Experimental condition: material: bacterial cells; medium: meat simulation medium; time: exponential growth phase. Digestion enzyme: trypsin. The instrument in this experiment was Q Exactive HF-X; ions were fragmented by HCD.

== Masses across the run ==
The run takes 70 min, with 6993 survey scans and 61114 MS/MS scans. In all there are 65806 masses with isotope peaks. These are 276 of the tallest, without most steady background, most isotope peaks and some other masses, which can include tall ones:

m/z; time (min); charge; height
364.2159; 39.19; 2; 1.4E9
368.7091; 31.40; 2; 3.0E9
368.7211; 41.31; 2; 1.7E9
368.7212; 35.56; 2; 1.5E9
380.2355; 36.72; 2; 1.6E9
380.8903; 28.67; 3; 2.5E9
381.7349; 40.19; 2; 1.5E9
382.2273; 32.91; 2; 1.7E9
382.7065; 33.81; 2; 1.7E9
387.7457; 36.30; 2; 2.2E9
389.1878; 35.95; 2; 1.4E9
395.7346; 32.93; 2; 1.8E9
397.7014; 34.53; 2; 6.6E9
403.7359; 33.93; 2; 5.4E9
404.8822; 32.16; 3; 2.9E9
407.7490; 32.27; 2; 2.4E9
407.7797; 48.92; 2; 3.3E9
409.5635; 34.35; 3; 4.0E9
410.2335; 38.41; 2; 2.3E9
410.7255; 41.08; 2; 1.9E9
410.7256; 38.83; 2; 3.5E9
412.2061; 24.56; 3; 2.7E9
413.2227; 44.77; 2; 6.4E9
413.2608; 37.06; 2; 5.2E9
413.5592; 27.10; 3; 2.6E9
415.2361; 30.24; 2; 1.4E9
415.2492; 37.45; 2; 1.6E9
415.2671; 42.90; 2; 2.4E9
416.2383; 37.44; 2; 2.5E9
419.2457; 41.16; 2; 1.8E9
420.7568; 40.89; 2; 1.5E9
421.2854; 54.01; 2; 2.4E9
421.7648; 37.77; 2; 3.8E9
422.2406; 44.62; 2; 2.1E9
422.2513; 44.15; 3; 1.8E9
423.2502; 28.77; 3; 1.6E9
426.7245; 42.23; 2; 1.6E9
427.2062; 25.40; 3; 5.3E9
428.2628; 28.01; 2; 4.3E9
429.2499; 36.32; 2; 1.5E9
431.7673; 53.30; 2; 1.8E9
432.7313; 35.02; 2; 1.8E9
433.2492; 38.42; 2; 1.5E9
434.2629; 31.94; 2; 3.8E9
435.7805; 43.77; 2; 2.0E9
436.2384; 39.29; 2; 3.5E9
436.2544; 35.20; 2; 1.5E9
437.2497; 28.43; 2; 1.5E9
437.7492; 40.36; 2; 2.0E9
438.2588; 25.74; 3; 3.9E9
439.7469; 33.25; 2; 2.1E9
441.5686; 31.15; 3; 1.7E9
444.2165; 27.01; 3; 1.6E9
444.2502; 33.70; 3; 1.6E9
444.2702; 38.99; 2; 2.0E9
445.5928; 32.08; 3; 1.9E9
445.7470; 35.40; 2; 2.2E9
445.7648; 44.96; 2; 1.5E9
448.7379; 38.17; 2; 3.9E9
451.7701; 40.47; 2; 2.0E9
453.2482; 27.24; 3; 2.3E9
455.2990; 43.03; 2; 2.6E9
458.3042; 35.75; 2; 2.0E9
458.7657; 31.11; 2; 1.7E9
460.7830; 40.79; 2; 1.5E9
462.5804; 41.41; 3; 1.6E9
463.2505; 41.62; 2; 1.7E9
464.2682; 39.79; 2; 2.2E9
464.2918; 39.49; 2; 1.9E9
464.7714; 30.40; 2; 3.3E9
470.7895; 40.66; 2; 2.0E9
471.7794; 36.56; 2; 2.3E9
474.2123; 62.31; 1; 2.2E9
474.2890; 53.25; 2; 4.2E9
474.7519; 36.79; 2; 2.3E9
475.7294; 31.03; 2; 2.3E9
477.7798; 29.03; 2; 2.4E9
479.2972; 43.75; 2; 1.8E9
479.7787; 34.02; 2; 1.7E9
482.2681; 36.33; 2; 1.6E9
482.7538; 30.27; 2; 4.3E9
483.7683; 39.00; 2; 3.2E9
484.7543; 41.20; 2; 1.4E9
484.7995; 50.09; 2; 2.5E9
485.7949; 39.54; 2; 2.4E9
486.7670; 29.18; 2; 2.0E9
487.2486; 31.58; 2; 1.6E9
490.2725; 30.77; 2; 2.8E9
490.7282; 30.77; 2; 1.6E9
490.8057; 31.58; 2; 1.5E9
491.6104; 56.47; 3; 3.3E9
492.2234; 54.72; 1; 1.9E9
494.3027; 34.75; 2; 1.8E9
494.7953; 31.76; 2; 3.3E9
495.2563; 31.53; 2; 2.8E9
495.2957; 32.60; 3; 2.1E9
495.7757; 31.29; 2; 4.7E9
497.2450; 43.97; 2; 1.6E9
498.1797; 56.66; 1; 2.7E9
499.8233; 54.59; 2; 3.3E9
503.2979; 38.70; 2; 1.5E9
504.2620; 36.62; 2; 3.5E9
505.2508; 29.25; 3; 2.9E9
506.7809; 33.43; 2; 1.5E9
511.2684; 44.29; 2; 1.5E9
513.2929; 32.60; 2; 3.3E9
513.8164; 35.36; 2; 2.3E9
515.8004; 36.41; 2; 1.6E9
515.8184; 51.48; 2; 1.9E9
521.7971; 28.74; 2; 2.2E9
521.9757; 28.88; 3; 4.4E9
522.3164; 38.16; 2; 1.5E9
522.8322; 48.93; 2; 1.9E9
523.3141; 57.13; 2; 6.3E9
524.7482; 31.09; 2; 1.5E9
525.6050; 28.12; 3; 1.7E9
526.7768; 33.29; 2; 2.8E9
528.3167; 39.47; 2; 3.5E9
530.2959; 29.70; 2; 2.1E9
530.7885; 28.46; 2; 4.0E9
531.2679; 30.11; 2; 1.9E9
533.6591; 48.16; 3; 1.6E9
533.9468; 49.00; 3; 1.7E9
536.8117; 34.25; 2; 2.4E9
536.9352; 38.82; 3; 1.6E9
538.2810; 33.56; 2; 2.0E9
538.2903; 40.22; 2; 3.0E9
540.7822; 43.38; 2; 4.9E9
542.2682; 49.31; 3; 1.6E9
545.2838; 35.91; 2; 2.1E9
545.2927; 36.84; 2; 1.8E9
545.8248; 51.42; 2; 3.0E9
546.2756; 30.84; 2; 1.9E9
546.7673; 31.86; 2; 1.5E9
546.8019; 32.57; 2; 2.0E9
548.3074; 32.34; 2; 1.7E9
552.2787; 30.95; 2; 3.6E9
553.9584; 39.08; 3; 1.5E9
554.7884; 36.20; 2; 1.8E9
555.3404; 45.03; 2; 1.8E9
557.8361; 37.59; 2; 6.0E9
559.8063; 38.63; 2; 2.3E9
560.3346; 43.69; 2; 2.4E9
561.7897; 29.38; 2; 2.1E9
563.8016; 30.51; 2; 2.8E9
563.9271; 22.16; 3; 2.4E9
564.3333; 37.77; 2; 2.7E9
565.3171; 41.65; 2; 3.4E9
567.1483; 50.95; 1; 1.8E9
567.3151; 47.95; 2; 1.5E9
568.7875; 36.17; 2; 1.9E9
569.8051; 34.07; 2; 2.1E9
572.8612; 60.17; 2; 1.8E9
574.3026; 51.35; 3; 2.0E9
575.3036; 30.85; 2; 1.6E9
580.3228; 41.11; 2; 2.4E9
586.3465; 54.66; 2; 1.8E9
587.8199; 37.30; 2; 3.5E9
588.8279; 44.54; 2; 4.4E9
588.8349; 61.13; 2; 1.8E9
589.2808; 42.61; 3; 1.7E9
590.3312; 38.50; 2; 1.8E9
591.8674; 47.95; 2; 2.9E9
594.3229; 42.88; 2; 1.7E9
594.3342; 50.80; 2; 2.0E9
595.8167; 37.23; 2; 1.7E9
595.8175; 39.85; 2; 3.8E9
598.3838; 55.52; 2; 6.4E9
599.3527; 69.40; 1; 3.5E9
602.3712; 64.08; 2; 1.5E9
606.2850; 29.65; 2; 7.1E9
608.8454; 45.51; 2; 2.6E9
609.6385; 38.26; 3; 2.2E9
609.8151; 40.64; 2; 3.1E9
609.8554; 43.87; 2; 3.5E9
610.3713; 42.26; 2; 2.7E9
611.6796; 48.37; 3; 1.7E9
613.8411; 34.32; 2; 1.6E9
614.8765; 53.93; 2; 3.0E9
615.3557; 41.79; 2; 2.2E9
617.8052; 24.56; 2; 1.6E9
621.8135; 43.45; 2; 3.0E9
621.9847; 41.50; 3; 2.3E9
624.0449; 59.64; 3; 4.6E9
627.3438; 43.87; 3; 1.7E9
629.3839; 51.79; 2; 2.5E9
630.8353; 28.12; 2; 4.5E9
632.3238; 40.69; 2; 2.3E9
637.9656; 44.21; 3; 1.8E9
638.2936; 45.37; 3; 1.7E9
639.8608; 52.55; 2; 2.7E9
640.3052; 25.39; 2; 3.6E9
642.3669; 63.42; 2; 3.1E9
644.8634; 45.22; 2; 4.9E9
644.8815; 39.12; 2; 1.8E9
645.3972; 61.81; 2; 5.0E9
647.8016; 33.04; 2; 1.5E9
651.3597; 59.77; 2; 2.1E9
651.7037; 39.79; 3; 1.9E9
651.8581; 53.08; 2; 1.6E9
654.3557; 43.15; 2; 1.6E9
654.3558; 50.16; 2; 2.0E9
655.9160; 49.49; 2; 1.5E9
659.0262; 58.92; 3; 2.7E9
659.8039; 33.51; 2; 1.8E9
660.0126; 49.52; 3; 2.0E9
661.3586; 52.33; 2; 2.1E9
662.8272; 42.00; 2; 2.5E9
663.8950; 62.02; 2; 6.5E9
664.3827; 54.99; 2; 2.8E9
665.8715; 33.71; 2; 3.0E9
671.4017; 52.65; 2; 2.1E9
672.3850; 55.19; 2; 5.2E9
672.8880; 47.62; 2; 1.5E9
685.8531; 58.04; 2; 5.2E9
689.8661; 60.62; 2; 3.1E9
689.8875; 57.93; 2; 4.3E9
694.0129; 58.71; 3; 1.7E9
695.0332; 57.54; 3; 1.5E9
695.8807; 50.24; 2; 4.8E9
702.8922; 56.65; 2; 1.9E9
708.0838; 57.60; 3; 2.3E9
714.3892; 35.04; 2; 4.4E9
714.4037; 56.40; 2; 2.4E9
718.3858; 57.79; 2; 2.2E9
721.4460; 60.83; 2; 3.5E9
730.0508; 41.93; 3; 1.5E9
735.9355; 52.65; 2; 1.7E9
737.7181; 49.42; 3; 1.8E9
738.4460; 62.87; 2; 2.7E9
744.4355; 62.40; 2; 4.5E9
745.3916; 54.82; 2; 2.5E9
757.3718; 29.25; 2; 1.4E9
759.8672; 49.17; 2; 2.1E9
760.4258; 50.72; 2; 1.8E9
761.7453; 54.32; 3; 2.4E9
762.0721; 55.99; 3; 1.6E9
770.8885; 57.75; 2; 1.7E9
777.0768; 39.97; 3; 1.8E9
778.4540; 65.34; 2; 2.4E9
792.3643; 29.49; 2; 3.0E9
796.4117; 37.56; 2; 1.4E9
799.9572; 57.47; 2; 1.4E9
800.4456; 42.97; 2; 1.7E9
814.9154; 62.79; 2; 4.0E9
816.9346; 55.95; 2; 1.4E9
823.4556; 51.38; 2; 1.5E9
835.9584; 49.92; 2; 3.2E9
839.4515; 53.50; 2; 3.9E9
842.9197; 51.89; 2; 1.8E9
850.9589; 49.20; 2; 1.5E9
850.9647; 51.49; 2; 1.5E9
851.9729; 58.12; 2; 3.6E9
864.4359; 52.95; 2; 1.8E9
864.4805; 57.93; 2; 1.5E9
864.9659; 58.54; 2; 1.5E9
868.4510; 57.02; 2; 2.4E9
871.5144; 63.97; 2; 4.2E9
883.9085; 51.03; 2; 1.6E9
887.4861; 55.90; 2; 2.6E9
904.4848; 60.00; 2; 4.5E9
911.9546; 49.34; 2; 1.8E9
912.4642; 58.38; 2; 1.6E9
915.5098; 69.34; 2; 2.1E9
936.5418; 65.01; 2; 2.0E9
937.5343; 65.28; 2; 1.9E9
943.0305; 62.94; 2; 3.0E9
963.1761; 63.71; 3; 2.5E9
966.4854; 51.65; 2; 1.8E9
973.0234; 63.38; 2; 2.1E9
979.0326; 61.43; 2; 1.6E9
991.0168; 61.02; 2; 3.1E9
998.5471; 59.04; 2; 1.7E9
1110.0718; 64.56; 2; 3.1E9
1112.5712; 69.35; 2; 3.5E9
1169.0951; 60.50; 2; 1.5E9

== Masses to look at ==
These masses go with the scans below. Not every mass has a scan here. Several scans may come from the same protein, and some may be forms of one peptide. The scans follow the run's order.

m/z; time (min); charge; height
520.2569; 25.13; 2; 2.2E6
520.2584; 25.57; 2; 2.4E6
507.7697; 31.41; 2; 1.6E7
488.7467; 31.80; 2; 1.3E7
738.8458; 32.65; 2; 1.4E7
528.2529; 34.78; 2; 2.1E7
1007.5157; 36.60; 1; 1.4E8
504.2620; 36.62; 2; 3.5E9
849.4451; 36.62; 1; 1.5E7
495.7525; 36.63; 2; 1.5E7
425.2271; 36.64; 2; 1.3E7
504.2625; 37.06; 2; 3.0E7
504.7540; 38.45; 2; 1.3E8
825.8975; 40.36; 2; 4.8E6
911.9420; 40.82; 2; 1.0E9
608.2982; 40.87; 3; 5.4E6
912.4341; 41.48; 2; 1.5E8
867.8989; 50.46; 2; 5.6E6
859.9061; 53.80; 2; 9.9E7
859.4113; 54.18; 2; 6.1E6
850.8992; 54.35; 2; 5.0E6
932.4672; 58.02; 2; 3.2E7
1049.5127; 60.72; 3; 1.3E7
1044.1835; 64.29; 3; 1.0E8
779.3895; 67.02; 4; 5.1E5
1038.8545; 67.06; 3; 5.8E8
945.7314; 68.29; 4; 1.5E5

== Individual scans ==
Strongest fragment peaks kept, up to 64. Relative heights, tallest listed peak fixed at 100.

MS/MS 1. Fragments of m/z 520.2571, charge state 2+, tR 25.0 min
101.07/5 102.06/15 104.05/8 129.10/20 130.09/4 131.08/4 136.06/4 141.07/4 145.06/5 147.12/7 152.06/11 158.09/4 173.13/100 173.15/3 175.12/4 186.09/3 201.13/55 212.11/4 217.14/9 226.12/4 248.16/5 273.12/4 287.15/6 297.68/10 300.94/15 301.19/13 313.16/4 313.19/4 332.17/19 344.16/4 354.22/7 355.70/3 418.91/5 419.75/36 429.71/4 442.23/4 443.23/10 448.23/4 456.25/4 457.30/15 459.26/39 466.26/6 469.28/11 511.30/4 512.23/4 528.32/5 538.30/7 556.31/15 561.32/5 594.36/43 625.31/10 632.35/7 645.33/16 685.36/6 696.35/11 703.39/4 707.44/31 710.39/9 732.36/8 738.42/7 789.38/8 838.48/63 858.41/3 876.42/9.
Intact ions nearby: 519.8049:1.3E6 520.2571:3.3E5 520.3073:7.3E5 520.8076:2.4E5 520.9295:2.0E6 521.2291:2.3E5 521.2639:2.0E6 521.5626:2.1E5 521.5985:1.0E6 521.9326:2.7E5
Top candidate: GTNAALM(ox)M(ox)AK
How sure: high, 99%
Source protein: Glycerol dehydrogenase (gldA, A0A2R8A444)
Identified fragments: 147.12 = y1 | 512.23 = y4 | 625.31 = y5 | 696.35 = y6 | 273.12 = b3 | 344.16 = b4 | 129.10 = y1-H2O | 130.09 = y1-NH3 | 201.13 = y2-NH3 | 448.23 = y4-CH4SO | 632.35 = y6-CH4SO | 703.39 = y7-CH4SO | 141.07 = b2-H2O | 131.08 = a2 | 104.05 = imm. M
Likely co-fragmented peptide: TVMLHRPGK, 2+, precursor 519.81. Ions: 301.19 = y3 | 332.17 = b3 | 457.30 = y4 | 594.36 = y5 | 707.44 = y6 | 738.42 = b6 | 838.48 = y7

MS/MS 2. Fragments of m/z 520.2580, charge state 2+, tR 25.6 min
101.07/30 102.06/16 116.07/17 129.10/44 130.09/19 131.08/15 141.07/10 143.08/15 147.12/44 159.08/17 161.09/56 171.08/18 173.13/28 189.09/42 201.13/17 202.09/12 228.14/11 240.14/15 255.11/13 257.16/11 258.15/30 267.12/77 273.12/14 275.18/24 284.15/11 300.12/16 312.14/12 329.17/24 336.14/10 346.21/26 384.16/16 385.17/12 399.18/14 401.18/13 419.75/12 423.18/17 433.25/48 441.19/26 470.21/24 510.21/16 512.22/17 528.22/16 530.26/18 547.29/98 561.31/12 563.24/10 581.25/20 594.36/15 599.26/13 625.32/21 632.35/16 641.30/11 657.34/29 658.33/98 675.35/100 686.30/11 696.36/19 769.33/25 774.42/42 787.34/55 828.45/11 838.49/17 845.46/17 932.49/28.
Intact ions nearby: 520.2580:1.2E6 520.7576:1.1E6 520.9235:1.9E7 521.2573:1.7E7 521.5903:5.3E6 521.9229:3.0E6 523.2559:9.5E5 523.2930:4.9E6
Same precursor as scan 1. Shared peaks include that scan's b3, y1, y4, y5 and y6.
Top candidate: GTNAALM(ox)M(ox)AK
How sure: fairly high, 90%
Source protein: Glycerol dehydrogenase (gldA, A0A2R8A444)
Identified fragments: 147.12 = y1 | 512.22 = y4 | 625.32 = y5 | 696.36 = y6 | 159.08 = b2 | 273.12 = b3 | 129.10 = y1-H2O | 130.09 = y1-NH3 | 201.13 = y2-NH3 | 561.31 = y5-CH4SO | 632.35 = y6-CH4SO | 141.07 = b2-H2O | 255.11 = b3-H2O | 131.08 = a2

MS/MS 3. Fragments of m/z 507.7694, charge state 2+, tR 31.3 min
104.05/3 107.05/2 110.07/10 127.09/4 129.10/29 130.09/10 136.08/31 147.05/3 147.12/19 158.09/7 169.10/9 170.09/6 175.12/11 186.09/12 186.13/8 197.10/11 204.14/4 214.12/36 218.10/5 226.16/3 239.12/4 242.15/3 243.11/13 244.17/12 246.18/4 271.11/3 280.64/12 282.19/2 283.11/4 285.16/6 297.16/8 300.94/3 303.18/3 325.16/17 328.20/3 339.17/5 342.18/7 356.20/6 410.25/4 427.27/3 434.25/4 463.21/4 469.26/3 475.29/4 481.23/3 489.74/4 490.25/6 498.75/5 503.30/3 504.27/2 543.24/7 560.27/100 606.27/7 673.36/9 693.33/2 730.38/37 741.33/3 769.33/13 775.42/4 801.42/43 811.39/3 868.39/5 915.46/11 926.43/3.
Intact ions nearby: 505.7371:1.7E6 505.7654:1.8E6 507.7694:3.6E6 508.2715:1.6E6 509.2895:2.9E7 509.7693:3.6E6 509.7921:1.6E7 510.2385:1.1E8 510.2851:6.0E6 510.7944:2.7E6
Top candidate: VNAGLPC(cam)GAR
How sure: high, 99%
Source protein: Glycerol dehydrogenase (gldA, A0A2R8A444)
Identified fragments: 175.12 = y1 | 303.18 = y3 | 560.27 = y5 | 280.64 = y5++ | 673.36 = y6 | 730.38 = y7 | 801.42 = y8 | 915.46 = y9 | 214.12 = b2 | 285.16 = b3 | 342.18 = b4 | 158.09 = y1-NH3 | 543.24 = y5-NH3 | 197.10 = b2-NH3 | 325.16 = b4-NH3 | 186.13 = a2 | 186.09 = internal NA | 242.15 = internal AGL | 243.11 = internal NAG | 356.20 = internal NAGL

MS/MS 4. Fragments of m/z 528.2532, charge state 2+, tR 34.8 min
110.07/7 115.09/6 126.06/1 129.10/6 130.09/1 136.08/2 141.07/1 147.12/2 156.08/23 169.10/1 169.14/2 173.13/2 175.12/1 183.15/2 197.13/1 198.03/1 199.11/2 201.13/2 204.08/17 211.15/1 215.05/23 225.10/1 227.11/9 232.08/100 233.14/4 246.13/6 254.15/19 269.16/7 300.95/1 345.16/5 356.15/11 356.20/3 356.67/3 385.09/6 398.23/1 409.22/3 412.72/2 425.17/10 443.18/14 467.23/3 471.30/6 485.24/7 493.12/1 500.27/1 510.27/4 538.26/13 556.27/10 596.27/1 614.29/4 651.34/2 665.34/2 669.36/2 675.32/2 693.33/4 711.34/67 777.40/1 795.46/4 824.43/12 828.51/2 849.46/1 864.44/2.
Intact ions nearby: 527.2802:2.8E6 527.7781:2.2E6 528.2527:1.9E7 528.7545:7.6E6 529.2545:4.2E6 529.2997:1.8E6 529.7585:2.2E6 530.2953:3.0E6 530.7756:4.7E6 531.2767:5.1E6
Top candidate: AC(cam)IPEESIH
How sure: high, 99%
Source protein: Glycerol dehydrogenase (gldA, A0A2R8A444)
Identified fragments: 156.08 = y1 | 269.16 = y2 | 356.20 = y3 | 485.24 = y4 | 614.29 = y5 | 711.34 = y6 | 824.43 = y7 | 412.72 = y7++ | 232.08 = b2 | 345.16 = b3 | 467.23 = y4-H2O | 596.27 = y5-H2O | 693.33 = y6-H2O | 204.08 = a2 | 173.13 = internal SI-CO | 183.15 = internal IP-CO | 199.11 = internal PE-CO | 201.13 = internal SI | 211.15 = internal IP | 227.11 = internal PE | 356.15 = internal PEE | 443.18 = internal PEES | 556.27 = internal PEESI | 110.07 = imm. H

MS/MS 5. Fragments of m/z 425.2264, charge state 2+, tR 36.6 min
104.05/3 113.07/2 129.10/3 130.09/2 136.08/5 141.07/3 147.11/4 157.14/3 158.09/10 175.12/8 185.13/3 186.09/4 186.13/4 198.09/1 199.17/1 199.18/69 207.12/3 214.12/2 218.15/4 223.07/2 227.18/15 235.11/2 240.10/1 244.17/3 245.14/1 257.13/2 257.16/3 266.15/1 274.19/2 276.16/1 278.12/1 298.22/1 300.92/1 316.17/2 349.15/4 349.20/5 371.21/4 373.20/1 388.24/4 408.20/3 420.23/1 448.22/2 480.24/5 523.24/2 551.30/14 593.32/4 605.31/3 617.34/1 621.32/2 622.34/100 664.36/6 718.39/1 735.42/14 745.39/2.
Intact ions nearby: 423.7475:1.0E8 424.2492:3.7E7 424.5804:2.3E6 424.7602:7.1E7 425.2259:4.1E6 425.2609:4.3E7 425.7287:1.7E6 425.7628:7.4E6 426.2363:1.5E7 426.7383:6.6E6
Top candidate: NAALMMAK
How sure: fairly high, 90%
Source protein: Glycerol dehydrogenase (gldA, A0A2R8A444)
Identified fragments: 147.11 = y1 | 218.15 = y2 | 349.20 = y3 | 480.24 = y4 | 593.32 = y5 | 664.36 = y6 | 186.09 = b2 | 257.13 = b3 | 129.10 = y1-H2O | 130.09 = y1-NH3 | 240.10 = b3-NH3 | 158.09 = a2 | 104.05 = imm. M

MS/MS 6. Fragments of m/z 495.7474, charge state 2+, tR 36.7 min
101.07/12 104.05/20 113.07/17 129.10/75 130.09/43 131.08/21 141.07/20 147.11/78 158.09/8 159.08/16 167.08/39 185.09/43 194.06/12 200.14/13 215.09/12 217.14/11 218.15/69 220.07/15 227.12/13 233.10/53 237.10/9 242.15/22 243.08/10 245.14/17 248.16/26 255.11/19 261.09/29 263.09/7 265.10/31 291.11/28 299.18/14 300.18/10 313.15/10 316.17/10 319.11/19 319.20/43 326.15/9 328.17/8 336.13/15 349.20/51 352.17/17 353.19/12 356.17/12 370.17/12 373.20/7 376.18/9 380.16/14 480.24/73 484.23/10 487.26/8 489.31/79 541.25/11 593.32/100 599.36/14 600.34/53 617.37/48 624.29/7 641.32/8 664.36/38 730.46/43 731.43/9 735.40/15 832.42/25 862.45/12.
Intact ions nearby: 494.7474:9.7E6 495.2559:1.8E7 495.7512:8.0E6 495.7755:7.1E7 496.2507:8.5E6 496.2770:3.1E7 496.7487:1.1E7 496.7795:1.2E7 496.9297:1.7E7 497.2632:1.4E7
Relative to scan 5, the neutral mass is about 141.04 Da heavier. The two peak together, so the shorter may have broken off the longer in the ion source. The peaks in common include that scan's y1, y2, y3, y4, y5 and y6.
Top candidate: GTN(-nh3)AALMMAK
How sure: fairly high, 90%
Source protein: Glycerol dehydrogenase (gldA, A0A2R8A444)
Identified fragments: 147.11 = y1 | 218.15 = y2 | 349.20 = y3 | 480.24 = y4 | 593.32 = y5 | 664.36 = y6 | 735.40 = y7 | 832.42 = y8 | 159.08 = b2 | 129.10 = y1-H2O | 130.09 = y1-NH3 | 200.14 = y2-H2O | 141.07 = b2-H2O | 380.16 = b5-H2O | 624.29 = b7-H2O | 131.08 = a2 | 316.17 = internal ALM | 353.19 = internal N(-nh3)AAL | 376.18 = internal LMM | 104.05 = imm. M

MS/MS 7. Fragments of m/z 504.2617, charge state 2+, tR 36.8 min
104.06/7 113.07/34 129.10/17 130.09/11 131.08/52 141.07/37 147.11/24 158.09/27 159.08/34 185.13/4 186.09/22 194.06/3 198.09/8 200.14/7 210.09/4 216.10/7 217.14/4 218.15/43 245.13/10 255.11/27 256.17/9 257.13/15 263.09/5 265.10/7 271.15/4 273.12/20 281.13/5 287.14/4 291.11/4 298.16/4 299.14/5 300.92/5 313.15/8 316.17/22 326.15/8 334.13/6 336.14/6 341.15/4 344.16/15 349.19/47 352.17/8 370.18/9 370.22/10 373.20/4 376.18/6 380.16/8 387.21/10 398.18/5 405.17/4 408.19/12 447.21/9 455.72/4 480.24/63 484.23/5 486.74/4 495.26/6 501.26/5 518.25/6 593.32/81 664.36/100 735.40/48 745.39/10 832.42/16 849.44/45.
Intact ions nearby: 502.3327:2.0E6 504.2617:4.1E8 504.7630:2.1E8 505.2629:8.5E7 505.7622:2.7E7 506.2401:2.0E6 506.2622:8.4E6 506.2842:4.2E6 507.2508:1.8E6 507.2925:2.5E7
Compared with scan 6, this peptide measures about 17.03 Da heavier. The peaks in common include scan 6's b2, y1, y2, y3, y4, y5, y6 and y7. Shifted by that mass: that scan's y8 to 849.44.
Top candidate: GTNAALMMAK
How sure: high, 99%
Source protein: Glycerol dehydrogenase (gldA, A0A2R8A444)
Identified fragments: 147.11 = y1 | 218.15 = y2 | 349.19 = y3 | 480.24 = y4 | 593.32 = y5 | 664.36 = y6 | 735.40 = y7 | 849.44 = y8 | 159.08 = b2 | 273.12 = b3 | 344.16 = b4 | 129.10 = y1-H2O | 130.09 = y1-NH3 | 200.14 = y2-H2O | 832.42 = y8-NH3 | 141.07 = b2-H2O | 255.11 = b3-H2O | 326.15 = b4-H2O | 398.18 = b5-NH3 | 131.08 = a2 | 495.26 = prec-H2O++ | 158.09 = internal NA-CO | 185.13 = internal AL | 186.09 = internal NA | 198.09 = internal TN-H2O | 216.10 = internal TN | 217.14 = internal LM-CO | 245.13 = internal LM | 256.17 = internal AAL | 257.13 = internal NAA | 263.09 = internal MM | 287.14 = internal TNA | 316.17 = internal ALM | 334.13 = internal MMA | 376.18 = internal LMM | 387.21 = internal AALM | 447.21 = internal ALMM | 104.06 = imm. M

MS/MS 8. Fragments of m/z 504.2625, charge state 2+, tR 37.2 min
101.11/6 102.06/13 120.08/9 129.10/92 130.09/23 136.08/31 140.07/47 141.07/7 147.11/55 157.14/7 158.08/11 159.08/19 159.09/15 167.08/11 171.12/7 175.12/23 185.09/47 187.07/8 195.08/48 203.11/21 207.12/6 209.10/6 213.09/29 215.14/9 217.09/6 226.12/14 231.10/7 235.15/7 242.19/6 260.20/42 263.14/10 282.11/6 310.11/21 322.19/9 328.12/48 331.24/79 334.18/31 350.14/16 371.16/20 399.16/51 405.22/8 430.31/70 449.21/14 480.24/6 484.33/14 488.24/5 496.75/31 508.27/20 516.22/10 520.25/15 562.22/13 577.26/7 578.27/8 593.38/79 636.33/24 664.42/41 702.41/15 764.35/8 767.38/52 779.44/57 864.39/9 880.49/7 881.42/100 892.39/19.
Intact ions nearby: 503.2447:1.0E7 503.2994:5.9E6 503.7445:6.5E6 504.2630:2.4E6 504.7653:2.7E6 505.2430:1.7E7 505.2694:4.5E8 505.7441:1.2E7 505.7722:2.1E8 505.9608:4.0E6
Same precursor as scan 7 and at about the same time. Recurring here: that scan's b2, y1 and y4.
Top candidate: GTNAALMMAK
How sure: fairly high, 90%
Source protein: Glycerol dehydrogenase (gldA, A0A2R8A444)
Identified fragments: 147.11 = y1 | 480.24 = y4 | 159.08 = b2 | 130.09 = y1-NH3 | 141.07 = b2-H2O

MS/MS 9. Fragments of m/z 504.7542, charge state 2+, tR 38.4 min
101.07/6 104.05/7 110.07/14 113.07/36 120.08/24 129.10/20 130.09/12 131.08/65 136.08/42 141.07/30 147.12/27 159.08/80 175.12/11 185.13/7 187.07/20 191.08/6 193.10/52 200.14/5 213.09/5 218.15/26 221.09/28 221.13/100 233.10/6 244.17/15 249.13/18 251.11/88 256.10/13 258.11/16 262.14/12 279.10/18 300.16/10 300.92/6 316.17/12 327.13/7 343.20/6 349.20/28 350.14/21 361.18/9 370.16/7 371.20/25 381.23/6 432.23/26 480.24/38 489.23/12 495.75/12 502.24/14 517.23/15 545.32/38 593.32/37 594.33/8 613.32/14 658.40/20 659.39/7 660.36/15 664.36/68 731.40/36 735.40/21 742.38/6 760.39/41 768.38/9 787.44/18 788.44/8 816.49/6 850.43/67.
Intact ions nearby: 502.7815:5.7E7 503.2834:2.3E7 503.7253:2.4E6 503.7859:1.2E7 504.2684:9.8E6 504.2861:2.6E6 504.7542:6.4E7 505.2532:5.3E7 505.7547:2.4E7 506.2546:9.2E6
Relative to scan 8, this peptide measures about 0.98 Da heavier. Recurring here: that scan's b2, y1 and y4.
Top candidate: GTN(deam)AALMMAK
How sure: high, 99%
Source protein: Glycerol dehydrogenase (gldA, A0A2R8A444)
Identified fragments: 147.12 = y1 | 218.15 = y2 | 349.20 = y3 | 480.24 = y4 | 593.32 = y5 | 664.36 = y6 | 735.40 = y7 | 850.43 = y8 | 159.08 = b2 | 129.10 = y1-H2O | 130.09 = y1-NH3 | 200.14 = y2-H2O | 141.07 = b2-H2O | 256.10 = b3-H2O | 327.13 = b4-H2O | 131.08 = a2 | 495.75 = prec-H2O++ | 258.11 = internal N(deam)AA | 316.17 = internal ALM | 371.20 = internal N(deam)AAL | 104.05 = imm. M

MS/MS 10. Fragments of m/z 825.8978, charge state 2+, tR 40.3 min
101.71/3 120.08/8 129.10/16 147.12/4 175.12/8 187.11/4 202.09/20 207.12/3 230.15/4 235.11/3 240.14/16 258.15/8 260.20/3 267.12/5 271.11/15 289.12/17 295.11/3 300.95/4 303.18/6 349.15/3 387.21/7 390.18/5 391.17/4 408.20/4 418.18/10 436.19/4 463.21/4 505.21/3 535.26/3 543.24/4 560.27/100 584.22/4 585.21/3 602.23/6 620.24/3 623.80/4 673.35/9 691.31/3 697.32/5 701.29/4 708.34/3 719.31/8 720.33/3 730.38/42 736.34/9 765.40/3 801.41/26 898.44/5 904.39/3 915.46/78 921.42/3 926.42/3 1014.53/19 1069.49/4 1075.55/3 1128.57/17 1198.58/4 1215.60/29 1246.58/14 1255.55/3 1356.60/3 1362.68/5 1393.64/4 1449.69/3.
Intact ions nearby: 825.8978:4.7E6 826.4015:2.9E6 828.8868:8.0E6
Compared with scan 3, the neutral mass is about 636.26 Da heavier. The peaks in common include scan 3's y1, y3, y5, y6, y7, y8 and y9. Shifted by that mass: that scan's b3 to 921.42 (b9 here).
Top candidate: SNSFSNVNAGLPC(cam)GAR
How sure: high, 99%
Source protein: Glycerol dehydrogenase (gldA, A0A2R8A444)
Identified fragments: 175.12 = y1 | 303.18 = y3 | 463.21 = y4 | 560.27 = y5 | 673.35 = y6 | 730.38 = y7 | 801.41 = y8 | 915.46 = y9 | 1014.53 = y10 | 1128.57 = y11 | 1215.60 = y12 | 1362.68 = y13 | 202.09 = b2 | 289.12 = b3 | 436.19 = b4 | 736.34 = b7 | 921.42 = b9 | 543.24 = y5-NH3 | 1198.58 = y12-NH3 | 271.11 = b3-H2O | 418.18 = b4-H2O | 505.21 = b5-H2O | 620.24 = b6-NH3 | 719.31 = b7-NH3 | 904.39 = b9-NH3 | 408.20 = a4 | 708.34 = a7 | 207.12 = internal SF-CO | 235.11 = internal SF | 349.15 = internal NSF | 120.08 = imm. F

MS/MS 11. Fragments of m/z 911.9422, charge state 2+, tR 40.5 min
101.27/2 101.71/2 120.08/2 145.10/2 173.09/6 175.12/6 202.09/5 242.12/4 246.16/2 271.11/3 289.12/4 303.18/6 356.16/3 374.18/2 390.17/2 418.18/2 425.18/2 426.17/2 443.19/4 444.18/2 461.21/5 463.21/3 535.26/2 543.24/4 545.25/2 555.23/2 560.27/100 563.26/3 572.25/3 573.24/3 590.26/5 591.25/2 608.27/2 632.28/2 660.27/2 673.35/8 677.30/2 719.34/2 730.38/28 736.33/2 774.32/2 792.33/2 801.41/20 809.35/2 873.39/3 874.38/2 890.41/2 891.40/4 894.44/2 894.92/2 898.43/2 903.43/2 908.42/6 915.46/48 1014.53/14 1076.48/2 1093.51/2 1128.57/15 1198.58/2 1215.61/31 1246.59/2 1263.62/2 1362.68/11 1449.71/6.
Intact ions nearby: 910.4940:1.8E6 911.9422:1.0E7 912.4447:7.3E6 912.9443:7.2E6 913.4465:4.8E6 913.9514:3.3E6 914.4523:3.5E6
Compared with scan 10, this peptide measures about 172.09 Da heavier. Recurring here: scan 10's y6, y7, y8, y9, y10, y11, y12 and y13. Moved by the same mass: that scan's b2 to 374.18 (b4 here), b3 to 461.21 (b5 here), b4 to 608.27 (b6 here), b7 to 908.42 (b9 here), b9 to 1093.51 (b11 here).
Top candidate: ATSNSFSNVNAGLPC(cam)GAR
How sure: high, 99%
Source protein: Glycerol dehydrogenase (gldA, A0A2R8A444)
Identified fragments: 175.12 = y1 | 246.16 = y2 | 303.18 = y3 | 463.21 = y4 | 560.27 = y5 | 673.35 = y6 | 730.38 = y7 | 801.41 = y8 | 915.46 = y9 | 1014.53 = y10 | 1128.57 = y11 | 1215.61 = y12 | 1362.68 = y13 | 1449.71 = y14 | 173.09 = b2 | 374.18 = b4 | 461.21 = b5 | 608.27 = b6 | 809.35 = b8 | 908.42 = b9 | 1093.51 = b11 | 1263.62 = b13 | 543.24 = y5-NH3 | 898.43 = y9-NH3 | 1198.58 = y12-NH3 | 242.12 = b3-H2O | 356.16 = b4-H2O | 443.19 = b5-H2O | 444.18 = b5-NH3 | 590.26 = b6-H2O | 591.25 = b6-NH3 | 677.30 = b7-H2O | 792.33 = b8-NH3 | 890.41 = b9-H2O | 891.40 = b9-NH3 | 1076.48 = b11-NH3 | 1246.59 = b13-NH3 | 145.10 = a2 | 903.43 = prec-NH3++ | 202.09 = internal SN | 271.11 = internal SNS-H2O | 289.12 = internal SNS | 390.17 = internal TSNS | 120.08 = imm. F

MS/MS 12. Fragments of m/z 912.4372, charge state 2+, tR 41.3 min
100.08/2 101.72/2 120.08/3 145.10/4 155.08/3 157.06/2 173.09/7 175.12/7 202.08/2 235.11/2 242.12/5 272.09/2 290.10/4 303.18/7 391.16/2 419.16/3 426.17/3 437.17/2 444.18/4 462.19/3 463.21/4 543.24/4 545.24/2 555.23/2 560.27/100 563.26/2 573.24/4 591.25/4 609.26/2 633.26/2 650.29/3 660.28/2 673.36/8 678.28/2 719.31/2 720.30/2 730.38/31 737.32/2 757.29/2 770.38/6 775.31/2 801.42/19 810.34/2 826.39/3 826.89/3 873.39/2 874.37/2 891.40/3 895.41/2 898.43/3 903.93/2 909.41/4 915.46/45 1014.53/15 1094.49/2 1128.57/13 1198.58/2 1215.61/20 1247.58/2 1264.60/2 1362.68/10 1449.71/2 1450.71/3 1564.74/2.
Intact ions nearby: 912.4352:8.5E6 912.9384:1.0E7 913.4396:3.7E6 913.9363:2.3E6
Relative to scan 11, this peptide measures about 0.99 Da heavier. Shared peaks include that scan's y7, y8, y9, y10, y11, y12, y13 and y14. Shifted by that mass: scan 11's b5 to 462.19, b6 to 609.26, b8 to 810.34, b9 to 909.41, b11 to 1094.49.
Top candidate: ATSN(deam)SFSNVNAGLPC(cam)GAR
How sure: high, 98%
Source protein: Glycerol dehydrogenase (gldA, A0A2R8A444)
Identified fragments: 175.12 = y1 | 303.18 = y3 | 463.21 = y4 | 560.27 = y5 | 673.36 = y6 | 730.38 = y7 | 801.42 = y8 | 915.46 = y9 | 1014.53 = y10 | 1128.57 = y11 | 1215.61 = y12 | 1362.68 = y13 | 1449.71 = y14 | 1564.74 = y15 | 826.39 = y16++ | 173.09 = b2 | 462.19 = b5 | 609.26 = b6 | 810.34 = b8 | 909.41 = b9 | 1094.49 = b11 | 1264.60 = b13 | 543.24 = y5-NH3 | 898.43 = y9-NH3 | 1198.58 = y12-NH3 | 155.08 = b2-H2O | 242.12 = b3-H2O | 444.18 = b5-H2O | 591.25 = b6-H2O | 678.28 = b7-H2O | 891.40 = b9-H2O | 145.10 = a2 | 202.08 = internal SN | 235.11 = internal SF | 272.09 = internal SN(deam)S-H2O | 290.10 = internal SN(deam)S | 437.17 = internal SN(deam)SF | 120.08 = imm. F | 826.89 = y16++ iso1 | 1450.71 = y14 iso1

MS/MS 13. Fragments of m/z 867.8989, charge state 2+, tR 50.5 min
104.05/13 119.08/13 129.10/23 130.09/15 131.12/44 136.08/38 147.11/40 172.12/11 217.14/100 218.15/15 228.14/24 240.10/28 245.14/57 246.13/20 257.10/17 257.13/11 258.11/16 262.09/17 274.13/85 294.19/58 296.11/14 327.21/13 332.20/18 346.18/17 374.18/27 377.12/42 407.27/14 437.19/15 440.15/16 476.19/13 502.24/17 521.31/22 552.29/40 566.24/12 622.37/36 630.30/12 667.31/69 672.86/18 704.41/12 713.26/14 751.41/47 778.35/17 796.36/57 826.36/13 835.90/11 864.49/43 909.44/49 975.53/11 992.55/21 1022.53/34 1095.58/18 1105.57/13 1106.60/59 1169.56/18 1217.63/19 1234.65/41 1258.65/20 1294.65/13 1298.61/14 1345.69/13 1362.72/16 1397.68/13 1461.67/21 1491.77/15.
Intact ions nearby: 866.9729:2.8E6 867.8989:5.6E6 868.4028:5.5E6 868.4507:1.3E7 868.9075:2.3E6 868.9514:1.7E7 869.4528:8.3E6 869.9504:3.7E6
Top candidate: LC(cam)YEM(ox)LLEN(deam)GYNAK
How sure: high, 99%
Source protein: Glycerol dehydrogenase (gldA, A0A2R8A444)
Identified fragments: 147.11 = y1 | 218.15 = y2 | 332.20 = y3 | 552.29 = y5 | 667.31 = y6 | 796.36 = y7 | 909.44 = y8 | 1022.53 = y9 | 1169.56 = y10 | 1298.61 = y11 | 1461.67 = y12 | 274.13 = b2 | 437.19 = b3 | 566.24 = b4 | 826.36 = b6 | 129.10 = y1-H2O | 130.09 = y1-NH3 | 778.35 = y7-H2O | 1105.57 = y10-CH4SO | 1397.68 = y12-CH4SO | 246.13 = a2 | 835.90 = prec-CH4SO++ | 440.15 = internal YEM(ox) | 104.05 = imm. M | 136.08 = imm. Y

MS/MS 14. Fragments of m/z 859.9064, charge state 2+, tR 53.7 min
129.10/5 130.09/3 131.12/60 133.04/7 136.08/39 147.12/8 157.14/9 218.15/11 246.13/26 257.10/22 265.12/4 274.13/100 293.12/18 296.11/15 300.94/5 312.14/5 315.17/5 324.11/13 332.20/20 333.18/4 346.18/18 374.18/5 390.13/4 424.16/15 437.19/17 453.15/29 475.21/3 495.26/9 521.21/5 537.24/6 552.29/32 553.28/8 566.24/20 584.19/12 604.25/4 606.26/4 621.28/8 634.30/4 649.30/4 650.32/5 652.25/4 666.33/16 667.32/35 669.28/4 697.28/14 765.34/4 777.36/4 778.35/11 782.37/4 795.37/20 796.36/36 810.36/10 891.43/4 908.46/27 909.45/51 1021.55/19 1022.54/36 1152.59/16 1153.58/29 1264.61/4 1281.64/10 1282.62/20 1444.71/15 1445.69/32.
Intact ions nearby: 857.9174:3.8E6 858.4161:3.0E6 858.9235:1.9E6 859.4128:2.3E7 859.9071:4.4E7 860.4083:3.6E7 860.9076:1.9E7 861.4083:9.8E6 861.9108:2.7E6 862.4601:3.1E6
Relative to scan 13, this peptide measures about 15.99 Da lighter. The peaks in common include scan 13's y1, y2, y3, y5, y6, y7, y8 and y9. Shifted by that mass: that scan's b6 to 810.36, y10 to 1153.58, y11 to 1282.62, y12 to 1445.69.
Top candidate: LC(cam)YEMLLEN(deam)GYNAK
How sure: fairly high, 85%
Not ruled out: another sequence or form - very low, 15%
Source protein: Glycerol dehydrogenase (gldA, A0A2R8A444)
Identified fragments: 147.12 = y1 | 218.15 = y2 | 332.20 = y3 | 495.26 = y4 | 552.29 = y5 | 667.32 = y6 | 796.36 = y7 | 909.45 = y8 | 1022.54 = y9 | 1153.58 = y10 | 1282.62 = y11 | 1445.69 = y12 | 274.13 = b2 | 437.19 = b3 | 566.24 = b4 | 697.28 = b5 | 810.36 = b6 | 129.10 = y1-H2O | 130.09 = y1-NH3 | 315.17 = y3-NH3 | 778.35 = y7-H2O | 891.43 = y8-H2O | 1264.61 = y11-H2O | 246.13 = a2 | 782.37 = a6 | 265.12 = internal YE-CO | 293.12 = internal YE | 296.11 = internal C(cam)Y-CO | 324.11 = internal C(cam)Y | 374.18 = internal EML | 424.16 = internal YEM | 453.15 = internal C(cam)YE | 537.24 = internal YEML | 584.19 = internal C(cam)YEM | 133.04 = imm. C(cam) | 136.08 = imm. Y

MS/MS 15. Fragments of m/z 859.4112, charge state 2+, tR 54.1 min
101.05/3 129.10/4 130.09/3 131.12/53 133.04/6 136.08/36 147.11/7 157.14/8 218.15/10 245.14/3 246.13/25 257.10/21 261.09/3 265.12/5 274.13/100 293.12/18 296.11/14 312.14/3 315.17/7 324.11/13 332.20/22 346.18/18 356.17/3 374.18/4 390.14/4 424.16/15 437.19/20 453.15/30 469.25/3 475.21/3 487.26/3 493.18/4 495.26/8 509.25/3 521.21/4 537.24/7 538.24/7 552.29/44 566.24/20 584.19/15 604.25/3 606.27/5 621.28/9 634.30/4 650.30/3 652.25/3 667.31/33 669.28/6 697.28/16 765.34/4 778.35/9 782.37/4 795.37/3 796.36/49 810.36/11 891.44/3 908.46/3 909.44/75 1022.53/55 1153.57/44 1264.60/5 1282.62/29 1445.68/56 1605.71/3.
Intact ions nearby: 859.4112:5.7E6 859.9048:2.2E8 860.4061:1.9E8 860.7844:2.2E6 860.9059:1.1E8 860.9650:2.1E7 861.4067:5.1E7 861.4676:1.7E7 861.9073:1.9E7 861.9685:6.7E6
Compared with scan 14, the neutral mass is about 0.99 Da lighter. Recurring here: scan 14's b4, b5, b6, y1, y2, y3, y4 and y5. Shifted by that mass: that scan's y7 to 795.37, y8 to 908.46.
Top candidate: LC(cam)YEMLLENGYNAK
How sure: high, 98%
Source protein: Glycerol dehydrogenase (gldA, A0A2R8A444)
Identified fragments: 147.11 = y1 | 218.15 = y2 | 332.20 = y3 | 495.26 = y4 | 552.29 = y5 | 795.37 = y7 | 908.46 = y8 | 274.13 = b2 | 437.19 = b3 | 566.24 = b4 | 697.28 = b5 | 810.36 = b6 | 129.10 = y1-H2O | 130.09 = y1-NH3 | 315.17 = y3-NH3 | 778.35 = y7-NH3 | 891.44 = y8-NH3 | 1264.60 = y11-NH3 | 246.13 = a2 | 538.24 = a4 | 669.28 = a5 | 782.37 = a6 | 356.17 = internal EML-H2O | 374.18 = internal EML | 424.16 = internal YEM | 453.15 = internal C(cam)YE | 487.26 = internal EMLL | 537.24 = internal YEML | 584.19 = internal C(cam)YEM | 133.04 = imm. C(cam) | 136.08 = imm. Y

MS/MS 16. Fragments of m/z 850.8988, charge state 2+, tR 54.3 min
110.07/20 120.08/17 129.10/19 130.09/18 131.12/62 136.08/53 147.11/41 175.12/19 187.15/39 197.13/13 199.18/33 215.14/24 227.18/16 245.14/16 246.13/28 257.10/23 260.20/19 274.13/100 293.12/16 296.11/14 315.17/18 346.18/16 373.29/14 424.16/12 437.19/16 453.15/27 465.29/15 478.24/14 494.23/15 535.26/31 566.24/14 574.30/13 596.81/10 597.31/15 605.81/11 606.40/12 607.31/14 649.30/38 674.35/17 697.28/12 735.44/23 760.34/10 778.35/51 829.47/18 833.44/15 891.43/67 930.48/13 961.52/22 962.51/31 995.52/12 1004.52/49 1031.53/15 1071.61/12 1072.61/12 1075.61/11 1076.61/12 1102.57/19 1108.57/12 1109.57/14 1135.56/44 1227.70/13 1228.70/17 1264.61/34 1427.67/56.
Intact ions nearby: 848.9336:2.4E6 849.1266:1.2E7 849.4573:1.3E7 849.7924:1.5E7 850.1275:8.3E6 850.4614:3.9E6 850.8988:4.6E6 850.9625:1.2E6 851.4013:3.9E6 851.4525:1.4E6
Against scan 15, the neutral mass is about 17.02 Da lighter. The peaks in common include scan 15's b2, b3, b4, b5 and y1. Moved by the same mass: that scan's y3 to 315.17, y4 to 478.24, y5 to 535.26, y7 to 778.35, y8 to 891.43.
Top candidate: LC(cam)YEMLLENGYN(-nh3)AK
How sure: medium, 75%
Not ruled out: another sequence or form - very low, 25%
Source protein: Glycerol dehydrogenase (gldA, A0A2R8A444), if the peptide is right
Identified fragments: 147.11 = y1 | 315.17 = y3 | 478.24 = y4 | 535.26 = y5 | 649.30 = y6 | 778.35 = y7 | 891.43 = y8 | 1004.52 = y9 | 1135.56 = y10 | 1264.61 = y11 | 1427.67 = y12 | 274.13 = b2 | 437.19 = b3 | 566.24 = b4 | 697.28 = b5 | 129.10 = y1-H2O | 130.09 = y1-NH3 | 760.34 = y7-H2O | 246.13 = a2 | 199.18 = internal LL-CO | 227.18 = internal LL | 245.14 = internal ML | 293.12 = internal YE | 424.16 = internal YEM | 453.15 = internal C(cam)YE | 136.08 = imm. Y

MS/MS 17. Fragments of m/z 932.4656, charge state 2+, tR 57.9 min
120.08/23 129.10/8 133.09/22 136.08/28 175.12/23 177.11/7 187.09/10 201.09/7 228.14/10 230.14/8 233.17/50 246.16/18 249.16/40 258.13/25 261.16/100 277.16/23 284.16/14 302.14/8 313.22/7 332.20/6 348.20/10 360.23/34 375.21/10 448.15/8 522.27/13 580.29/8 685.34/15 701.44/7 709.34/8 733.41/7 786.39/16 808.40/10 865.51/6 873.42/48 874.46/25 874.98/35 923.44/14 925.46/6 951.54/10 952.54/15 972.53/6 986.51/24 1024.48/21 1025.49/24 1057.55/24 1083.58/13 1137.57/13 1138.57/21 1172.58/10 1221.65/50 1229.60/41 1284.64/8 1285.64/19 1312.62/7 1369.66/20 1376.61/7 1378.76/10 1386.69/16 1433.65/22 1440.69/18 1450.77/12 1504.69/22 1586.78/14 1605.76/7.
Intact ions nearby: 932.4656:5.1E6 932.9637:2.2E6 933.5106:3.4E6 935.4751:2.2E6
Top candidate: FLVAGM(ox)GDALSTYFEAR
How sure: high, 99%
Source protein: Glycerol dehydrogenase (gldA, A0A2R8A444)
Identified fragments: 175.12 = y1 | 246.16 = y2 | 522.27 = y4 | 685.34 = y5 | 786.39 = y6 | 873.42 = y7 | 986.51 = y8 | 1057.55 = y9 | 1172.58 = y10 | 1229.60 = y11 | 1433.65 = y13 | 1504.69 = y14 | 261.16 = b2 | 360.23 = b3 | 1369.66 = y13-CH4SO | 1440.69 = y14-CH4SO | 233.17 = a2 | 201.09 = internal EA | 228.14 = internal VAG | 120.08 = imm. F | 136.08 = imm. Y
Likely co-fragmented peptide: YIAETFLTDVEQYNR, 2+, precursor 931.47. Ions: 277.16 = b2 | 348.20 = b3 | 580.29 = y4 | 709.34 = y5 | 808.40 = y6 | 923.44 = y7 | 1024.48 = y8 | 1137.57 = y9 | 1284.64 = y10

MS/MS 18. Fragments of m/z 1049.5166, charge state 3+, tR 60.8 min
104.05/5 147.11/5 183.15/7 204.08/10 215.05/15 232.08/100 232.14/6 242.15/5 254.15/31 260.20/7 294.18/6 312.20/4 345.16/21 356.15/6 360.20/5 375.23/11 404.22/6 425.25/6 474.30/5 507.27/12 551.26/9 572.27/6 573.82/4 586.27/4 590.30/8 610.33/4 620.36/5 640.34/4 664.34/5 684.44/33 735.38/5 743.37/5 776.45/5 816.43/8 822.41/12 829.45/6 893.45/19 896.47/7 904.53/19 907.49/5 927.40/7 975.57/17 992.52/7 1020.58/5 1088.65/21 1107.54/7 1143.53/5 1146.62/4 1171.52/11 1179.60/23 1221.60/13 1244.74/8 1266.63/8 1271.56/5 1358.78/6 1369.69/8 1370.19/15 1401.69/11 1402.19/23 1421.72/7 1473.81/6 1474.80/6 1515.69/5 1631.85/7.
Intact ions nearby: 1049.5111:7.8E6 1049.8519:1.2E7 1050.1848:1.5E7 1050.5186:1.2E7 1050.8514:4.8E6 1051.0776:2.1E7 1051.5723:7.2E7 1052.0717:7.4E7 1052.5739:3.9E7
Top candidate: AC(cam)IPEESIHSM(ox)PFPITVNDVASAIM(ox)AADK
How sure: high, 99%
Source protein: Glycerol dehydrogenase (gldA, A0A2R8A444)
Identified fragments: 147.11 = y1 | 404.22 = y4 | 551.26 = y5 | 664.34 = y6 | 735.38 = y7 | 822.41 = y8 | 893.45 = y9 | 992.52 = y10 | 1107.54 = y11 | 1221.60 = y12 | 1421.72 = y14 | 1631.85 = y16 | 816.43 = y16++ | 1401.69 = y26++ | 232.08 = b2 | 345.16 = b3 | 1271.56 = b11 | 1515.69 = b13 | 829.45 = y9-CH4SO | 1369.69 = y26-CH4SO++ | 204.08 = a2 | 294.18 = internal PIT-H2O | 312.20 = internal PIT | 356.15 = internal PEE | 640.34 = internal PITVND | 104.05 = imm. M | 1370.19 = y26-CH4SO++ iso1 | 1402.19 = y26++ iso1

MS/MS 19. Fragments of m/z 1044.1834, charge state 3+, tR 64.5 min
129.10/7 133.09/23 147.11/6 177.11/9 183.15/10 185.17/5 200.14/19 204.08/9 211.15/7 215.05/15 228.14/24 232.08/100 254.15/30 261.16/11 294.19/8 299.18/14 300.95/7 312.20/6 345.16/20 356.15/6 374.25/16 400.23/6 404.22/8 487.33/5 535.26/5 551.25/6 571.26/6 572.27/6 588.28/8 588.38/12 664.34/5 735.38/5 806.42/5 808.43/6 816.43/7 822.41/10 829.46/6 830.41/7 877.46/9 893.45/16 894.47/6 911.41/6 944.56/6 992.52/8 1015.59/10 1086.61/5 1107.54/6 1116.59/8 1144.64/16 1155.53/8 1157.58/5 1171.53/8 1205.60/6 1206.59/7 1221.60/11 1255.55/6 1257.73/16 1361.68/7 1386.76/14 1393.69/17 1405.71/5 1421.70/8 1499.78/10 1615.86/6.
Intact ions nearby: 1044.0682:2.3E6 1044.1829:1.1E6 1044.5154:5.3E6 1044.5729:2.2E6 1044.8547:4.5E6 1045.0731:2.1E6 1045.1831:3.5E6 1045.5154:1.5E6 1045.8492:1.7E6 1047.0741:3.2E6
Against scan 18, this peptide measures about 16.00 Da lighter. Shared peaks include scan 18's y7, y8, y9, y10, y11, y12, y14 and y16++. Moved by the same mass, divided by the ion's charge: that scan's b11 to 1255.55, y26++ to 1393.69.
Top candidate: AC(cam)IPEESIHSMPFPITVNDVASAIM(ox)AADK
How sure: high, 99%
Source protein: Glycerol dehydrogenase (gldA, A0A2R8A444)
Identified fragments: 147.11 = y1 | 404.22 = y4 | 551.25 = y5 | 664.34 = y6 | 735.38 = y7 | 822.41 = y8 | 893.45 = y9 | 992.52 = y10 | 1107.54 = y11 | 1221.60 = y12 | 1421.70 = y14 | 816.43 = y16++ | 1393.69 = y26++ | 232.08 = b2 | 345.16 = b3 | 571.26 = b5 | 1255.55 = b11 | 129.10 = y1-H2O | 829.46 = y9-CH4SO | 1361.68 = y26-CH4SO++ | 204.08 = a2 | 294.19 = internal PIT-H2O | 312.20 = internal PIT | 356.15 = internal PEE
Likely co-fragmented peptide: NIATGMLEIEANEITILNK, 2+, precursor 1044.07. Ions: 228.14 = b2 | 261.16 = y2 | 299.18 = b3 | 374.25 = y3 | 487.33 = y4 | 588.28 = b6 | 588.38 = y5 | 944.56 = y8 | 1015.59 = y9 | 1144.64 = y10 | 1386.76 = y12

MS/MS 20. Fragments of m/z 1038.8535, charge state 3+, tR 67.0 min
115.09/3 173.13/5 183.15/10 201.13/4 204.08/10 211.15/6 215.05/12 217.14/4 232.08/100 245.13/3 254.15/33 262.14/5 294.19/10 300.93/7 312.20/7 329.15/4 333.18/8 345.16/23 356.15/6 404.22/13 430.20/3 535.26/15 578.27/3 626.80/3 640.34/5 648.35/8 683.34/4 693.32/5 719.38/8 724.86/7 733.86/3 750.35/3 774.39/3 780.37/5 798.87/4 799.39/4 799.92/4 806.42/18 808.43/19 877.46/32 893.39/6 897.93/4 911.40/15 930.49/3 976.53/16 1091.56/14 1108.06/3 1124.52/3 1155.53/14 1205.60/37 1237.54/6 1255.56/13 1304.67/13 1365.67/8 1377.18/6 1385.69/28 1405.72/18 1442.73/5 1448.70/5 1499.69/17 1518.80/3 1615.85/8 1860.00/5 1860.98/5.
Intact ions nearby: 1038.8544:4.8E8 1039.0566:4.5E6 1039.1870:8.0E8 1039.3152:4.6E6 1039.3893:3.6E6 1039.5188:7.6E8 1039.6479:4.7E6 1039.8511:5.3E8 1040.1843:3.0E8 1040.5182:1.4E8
Against scan 19, the neutral mass is about 15.99 Da lighter. Shared peaks include scan 19's b2, b3, b11 and y4. Moved by the same mass: that scan's y5 to 535.26, y6 to 648.35, y7 to 719.38, y8 to 806.42, y9 to 877.46.
Top candidate: AC(cam)IPEESIHSMPFPITVNDVASAIMAADK
How sure: high, 99%
Source protein: Glycerol dehydrogenase (gldA, A0A2R8A444)
Identified fragments: 262.14 = y2 | 333.18 = y3 | 404.22 = y4 | 535.26 = y5 | 648.35 = y6 | 719.38 = y7 | 806.42 = y8 | 877.46 = y9 | 976.53 = y10 | 1091.56 = y11 | 1205.60 = y12 | 1304.67 = y13 | 1405.72 = y14 | 1518.80 = y15 | 1615.85 = y16 | 808.43 = y16++ | 1860.00 = y18 | 930.49 = y18++ | 1108.06 = y21++ | 1385.69 = y26++ | 232.08 = b2 | 345.16 = b3 | 1124.52 = b10 | 1255.56 = b11 | 1499.69 = b13 | 750.35 = b13++ | 798.87 = b14++ | 799.92 = y16-NH3++ | 1377.18 = y26-NH3++ | 1237.54 = b11-H2O | 204.08 = a2 | 173.13 = internal SI-CO | 183.15 = internal IP-CO | 201.13 = internal SI | 211.15 = internal IP | 217.14 = internal PF-CO | 245.13 = internal PF | 294.19 = internal PIT-H2O | 312.20 = internal PIT | 329.15 = internal VND | 356.15 = internal PEE | 430.20 = internal TVND | 640.34 = internal PITVND

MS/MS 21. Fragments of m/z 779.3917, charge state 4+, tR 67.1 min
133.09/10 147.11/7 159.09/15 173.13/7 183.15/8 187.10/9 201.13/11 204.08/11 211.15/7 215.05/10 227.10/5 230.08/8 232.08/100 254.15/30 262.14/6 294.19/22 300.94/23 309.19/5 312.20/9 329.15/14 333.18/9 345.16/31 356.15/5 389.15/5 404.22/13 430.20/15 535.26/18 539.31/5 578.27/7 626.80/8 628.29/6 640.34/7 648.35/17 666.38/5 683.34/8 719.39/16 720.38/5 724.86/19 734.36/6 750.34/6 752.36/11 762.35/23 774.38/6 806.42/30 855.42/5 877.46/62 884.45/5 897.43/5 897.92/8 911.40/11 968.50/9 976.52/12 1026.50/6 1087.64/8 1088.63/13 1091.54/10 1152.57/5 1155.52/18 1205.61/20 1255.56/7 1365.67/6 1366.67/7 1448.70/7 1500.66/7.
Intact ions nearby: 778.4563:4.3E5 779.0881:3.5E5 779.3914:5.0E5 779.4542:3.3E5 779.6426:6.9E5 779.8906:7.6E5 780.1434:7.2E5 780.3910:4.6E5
Same neutral mass as scan 20, at another charge and at about the same time. The peaks in common include that scan's y5, y6, y7, y8, y9, y10, y11 and y12.
Top candidate: AC(cam)IPEESIHSMPFPITVNDVASAIMAADK
How sure: high, 99%
Source protein: Glycerol dehydrogenase (gldA, A0A2R8A444)
Identified fragments: 147.11 = y1 | 262.14 = y2 | 333.18 = y3 | 404.22 = y4 | 535.26 = y5 | 648.35 = y6 | 719.39 = y7 | 806.42 = y8 | 877.46 = y9 | 976.52 = y10 | 1091.54 = y11 | 1205.61 = y12 | 232.08 = b2 | 345.16 = b3 | 1255.56 = b11 | 628.29 = b11++ | 750.34 = b13++ | 855.42 = b15++ | 204.08 = a2 | 173.13 = internal SI-CO | 183.15 = internal IP-CO | 201.13 = internal SI | 211.15 = internal IP | 227.10 = internal PE | 230.08 = internal ND | 294.19 = internal PIT-H2O | 312.20 = internal PIT | 329.15 = internal VND | 356.15 = internal PEE | 389.15 = internal MAAD | 430.20 = internal TVND | 640.34 = internal PITVND

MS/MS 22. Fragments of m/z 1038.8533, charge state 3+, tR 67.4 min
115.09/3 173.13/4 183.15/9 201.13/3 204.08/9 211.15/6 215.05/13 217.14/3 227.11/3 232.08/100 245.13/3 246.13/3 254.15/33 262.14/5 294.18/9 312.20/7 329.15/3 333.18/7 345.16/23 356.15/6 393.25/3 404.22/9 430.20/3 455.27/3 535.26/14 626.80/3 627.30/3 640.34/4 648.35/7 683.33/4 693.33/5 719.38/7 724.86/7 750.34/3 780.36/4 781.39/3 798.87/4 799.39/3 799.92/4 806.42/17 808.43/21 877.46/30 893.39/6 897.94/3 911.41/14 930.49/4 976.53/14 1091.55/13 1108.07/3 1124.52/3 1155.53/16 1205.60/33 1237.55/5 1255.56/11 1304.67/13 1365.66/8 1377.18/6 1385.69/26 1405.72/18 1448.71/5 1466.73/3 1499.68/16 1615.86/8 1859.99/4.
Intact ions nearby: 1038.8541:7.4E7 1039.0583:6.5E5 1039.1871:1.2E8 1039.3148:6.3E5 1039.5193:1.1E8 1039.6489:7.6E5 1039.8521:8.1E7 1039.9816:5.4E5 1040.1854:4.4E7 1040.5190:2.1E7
Same neutral mass as scan 21, at another charge and at about the same time. Shared peaks include that scan's y5, y6, y7, y8, y9, y10, y11 and y12.
Top candidate: AC(cam)IPEESIHSMPFPITVNDVASAIMAADK
How sure: high, 99%
Source protein: Glycerol dehydrogenase (gldA, A0A2R8A444)
Identified fragments: 262.14 = y2 | 333.18 = y3 | 404.22 = y4 | 535.26 = y5 | 648.35 = y6 | 719.38 = y7 | 806.42 = y8 | 877.46 = y9 | 976.53 = y10 | 1091.55 = y11 | 1205.60 = y12 | 1304.67 = y13 | 1405.72 = y14 | 1615.86 = y16 | 808.43 = y16++ | 1859.99 = y18 | 930.49 = y18++ | 1108.07 = y21++ | 1385.69 = y26++ | 232.08 = b2 | 345.16 = b3 | 1124.52 = b10 | 1255.56 = b11 | 1499.68 = b13 | 750.34 = b13++ | 798.87 = b14++ | 799.92 = y16-NH3++ | 1377.18 = y26-NH3++ | 1237.55 = b11-H2O | 204.08 = a2 | 173.13 = internal SI-CO | 183.15 = internal IP-CO | 201.13 = internal SI | 211.15 = internal IP | 217.14 = internal PF-CO | 227.11 = internal PE | 245.13 = internal PF | 294.18 = internal PIT-H2O | 312.20 = internal PIT | 329.15 = internal VND | 356.15 = internal PEE | 430.20 = internal TVND | 455.27 = internal PFPI | 640.34 = internal PITVND | 693.33 = internal PEESIH

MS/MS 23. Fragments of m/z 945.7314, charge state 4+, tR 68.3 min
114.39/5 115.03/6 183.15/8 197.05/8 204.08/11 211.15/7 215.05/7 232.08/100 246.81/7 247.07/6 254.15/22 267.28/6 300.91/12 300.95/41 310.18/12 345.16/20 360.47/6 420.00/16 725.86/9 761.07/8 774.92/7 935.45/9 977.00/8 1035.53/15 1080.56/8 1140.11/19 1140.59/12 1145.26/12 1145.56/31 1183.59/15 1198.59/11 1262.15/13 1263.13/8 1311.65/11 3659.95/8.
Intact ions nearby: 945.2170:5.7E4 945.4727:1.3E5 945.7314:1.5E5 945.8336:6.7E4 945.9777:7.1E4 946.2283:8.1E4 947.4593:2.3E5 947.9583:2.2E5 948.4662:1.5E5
Top candidate: AC(cam)IPEESIHSMPFPITVNDVASAIMAADKIGSDYK picked at isotope +2
How sure: low, 50%
Not ruled out: AC(cam)IPEESIHSMPFPITVN(deam)DVASAIMAADKIGSDYK picked at isotope +1 - very low, 5%; another sequence or form - low, 45%
Either deamidation, or the instrument picked a heavier isotope.
Source protein: Glycerol dehydrogenase (gldA, A0A2R8A444), if the peptide is right
Identified fragments, assuming the first: 310.18 = y2 | 1198.59 = y11 | 1140.11 = y22++ | 1262.15 = y24++ | 232.08 = b2 | 345.16 = b3 | 204.08 = a2

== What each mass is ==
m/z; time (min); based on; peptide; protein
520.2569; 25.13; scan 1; GTNAALM(ox)M(ox)AK; gldA
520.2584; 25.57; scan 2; GTNAALM(ox)M(ox)AK; gldA
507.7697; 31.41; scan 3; VNAGLPC(cam)GAR; gldA
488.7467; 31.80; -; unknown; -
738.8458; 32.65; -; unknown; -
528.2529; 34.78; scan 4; AC(cam)IPEESIH; gldA
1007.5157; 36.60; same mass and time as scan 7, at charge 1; GTNAALMMAK; gldA
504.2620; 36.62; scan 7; GTNAALMMAK; gldA
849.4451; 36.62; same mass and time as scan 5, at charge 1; NAALMMAK; gldA
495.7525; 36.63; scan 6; GTN(-nh3)AALMMAK; gldA
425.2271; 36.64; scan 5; NAALMMAK; gldA
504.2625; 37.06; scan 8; GTNAALMMAK; gldA
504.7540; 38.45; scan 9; GTN(deam)AALMMAK; gldA
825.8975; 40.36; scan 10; SNSFSNVNAGLPC(cam)GAR; gldA
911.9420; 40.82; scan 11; ATSNSFSNVNAGLPC(cam)GAR; gldA
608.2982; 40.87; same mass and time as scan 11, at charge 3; ATSNSFSNVNAGLPC(cam)GAR; gldA
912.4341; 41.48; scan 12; ATSN(deam)SFSNVNAGLPC(cam)GAR; gldA
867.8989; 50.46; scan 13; LC(cam)YEM(ox)LLEN(deam)GYNAK; gldA
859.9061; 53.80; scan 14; LC(cam)YEMLLEN(deam)GYNAK; gldA
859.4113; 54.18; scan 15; LC(cam)YEMLLENGYNAK; gldA
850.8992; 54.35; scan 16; LC(cam)YEMLLENGYN(-nh3)AK (uncertain); gldA, if the peptide is right
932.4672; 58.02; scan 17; FLVAGM(ox)GDALSTYFEAR; gldA
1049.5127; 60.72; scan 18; AC(cam)IPEESIHSM(ox)PFPITVNDVASAIM(ox)AADK; gldA
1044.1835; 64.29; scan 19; AC(cam)IPEESIHSMPFPITVNDVASAIM(ox)AADK; gldA
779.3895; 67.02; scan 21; AC(cam)IPEESIHSMPFPITVNDVASAIMAADK; gldA
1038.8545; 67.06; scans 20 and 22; AC(cam)IPEESIHSMPFPITVNDVASAIMAADK; gldA
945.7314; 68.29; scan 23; AC(cam)IPEESIHSMPFPITVNDVASAIMAADKIGSDYK picked at isotope +2 (uncertain); gldA, if the peptide is right

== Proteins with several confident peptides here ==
- Scans 1, 2, 3, 4, 5, 6, 7, 8, 9, 10, 11, 12, 13, 14, 15, 17, 18, 19, 20, 21 and 22: 9 peptides of Glycerol dehydrogenase (gldA, A0A2R8A444). These scans cover residues 162-196, 205-228 and 339-367 of its 376 residues. Scans 16 and 23 may belong here too.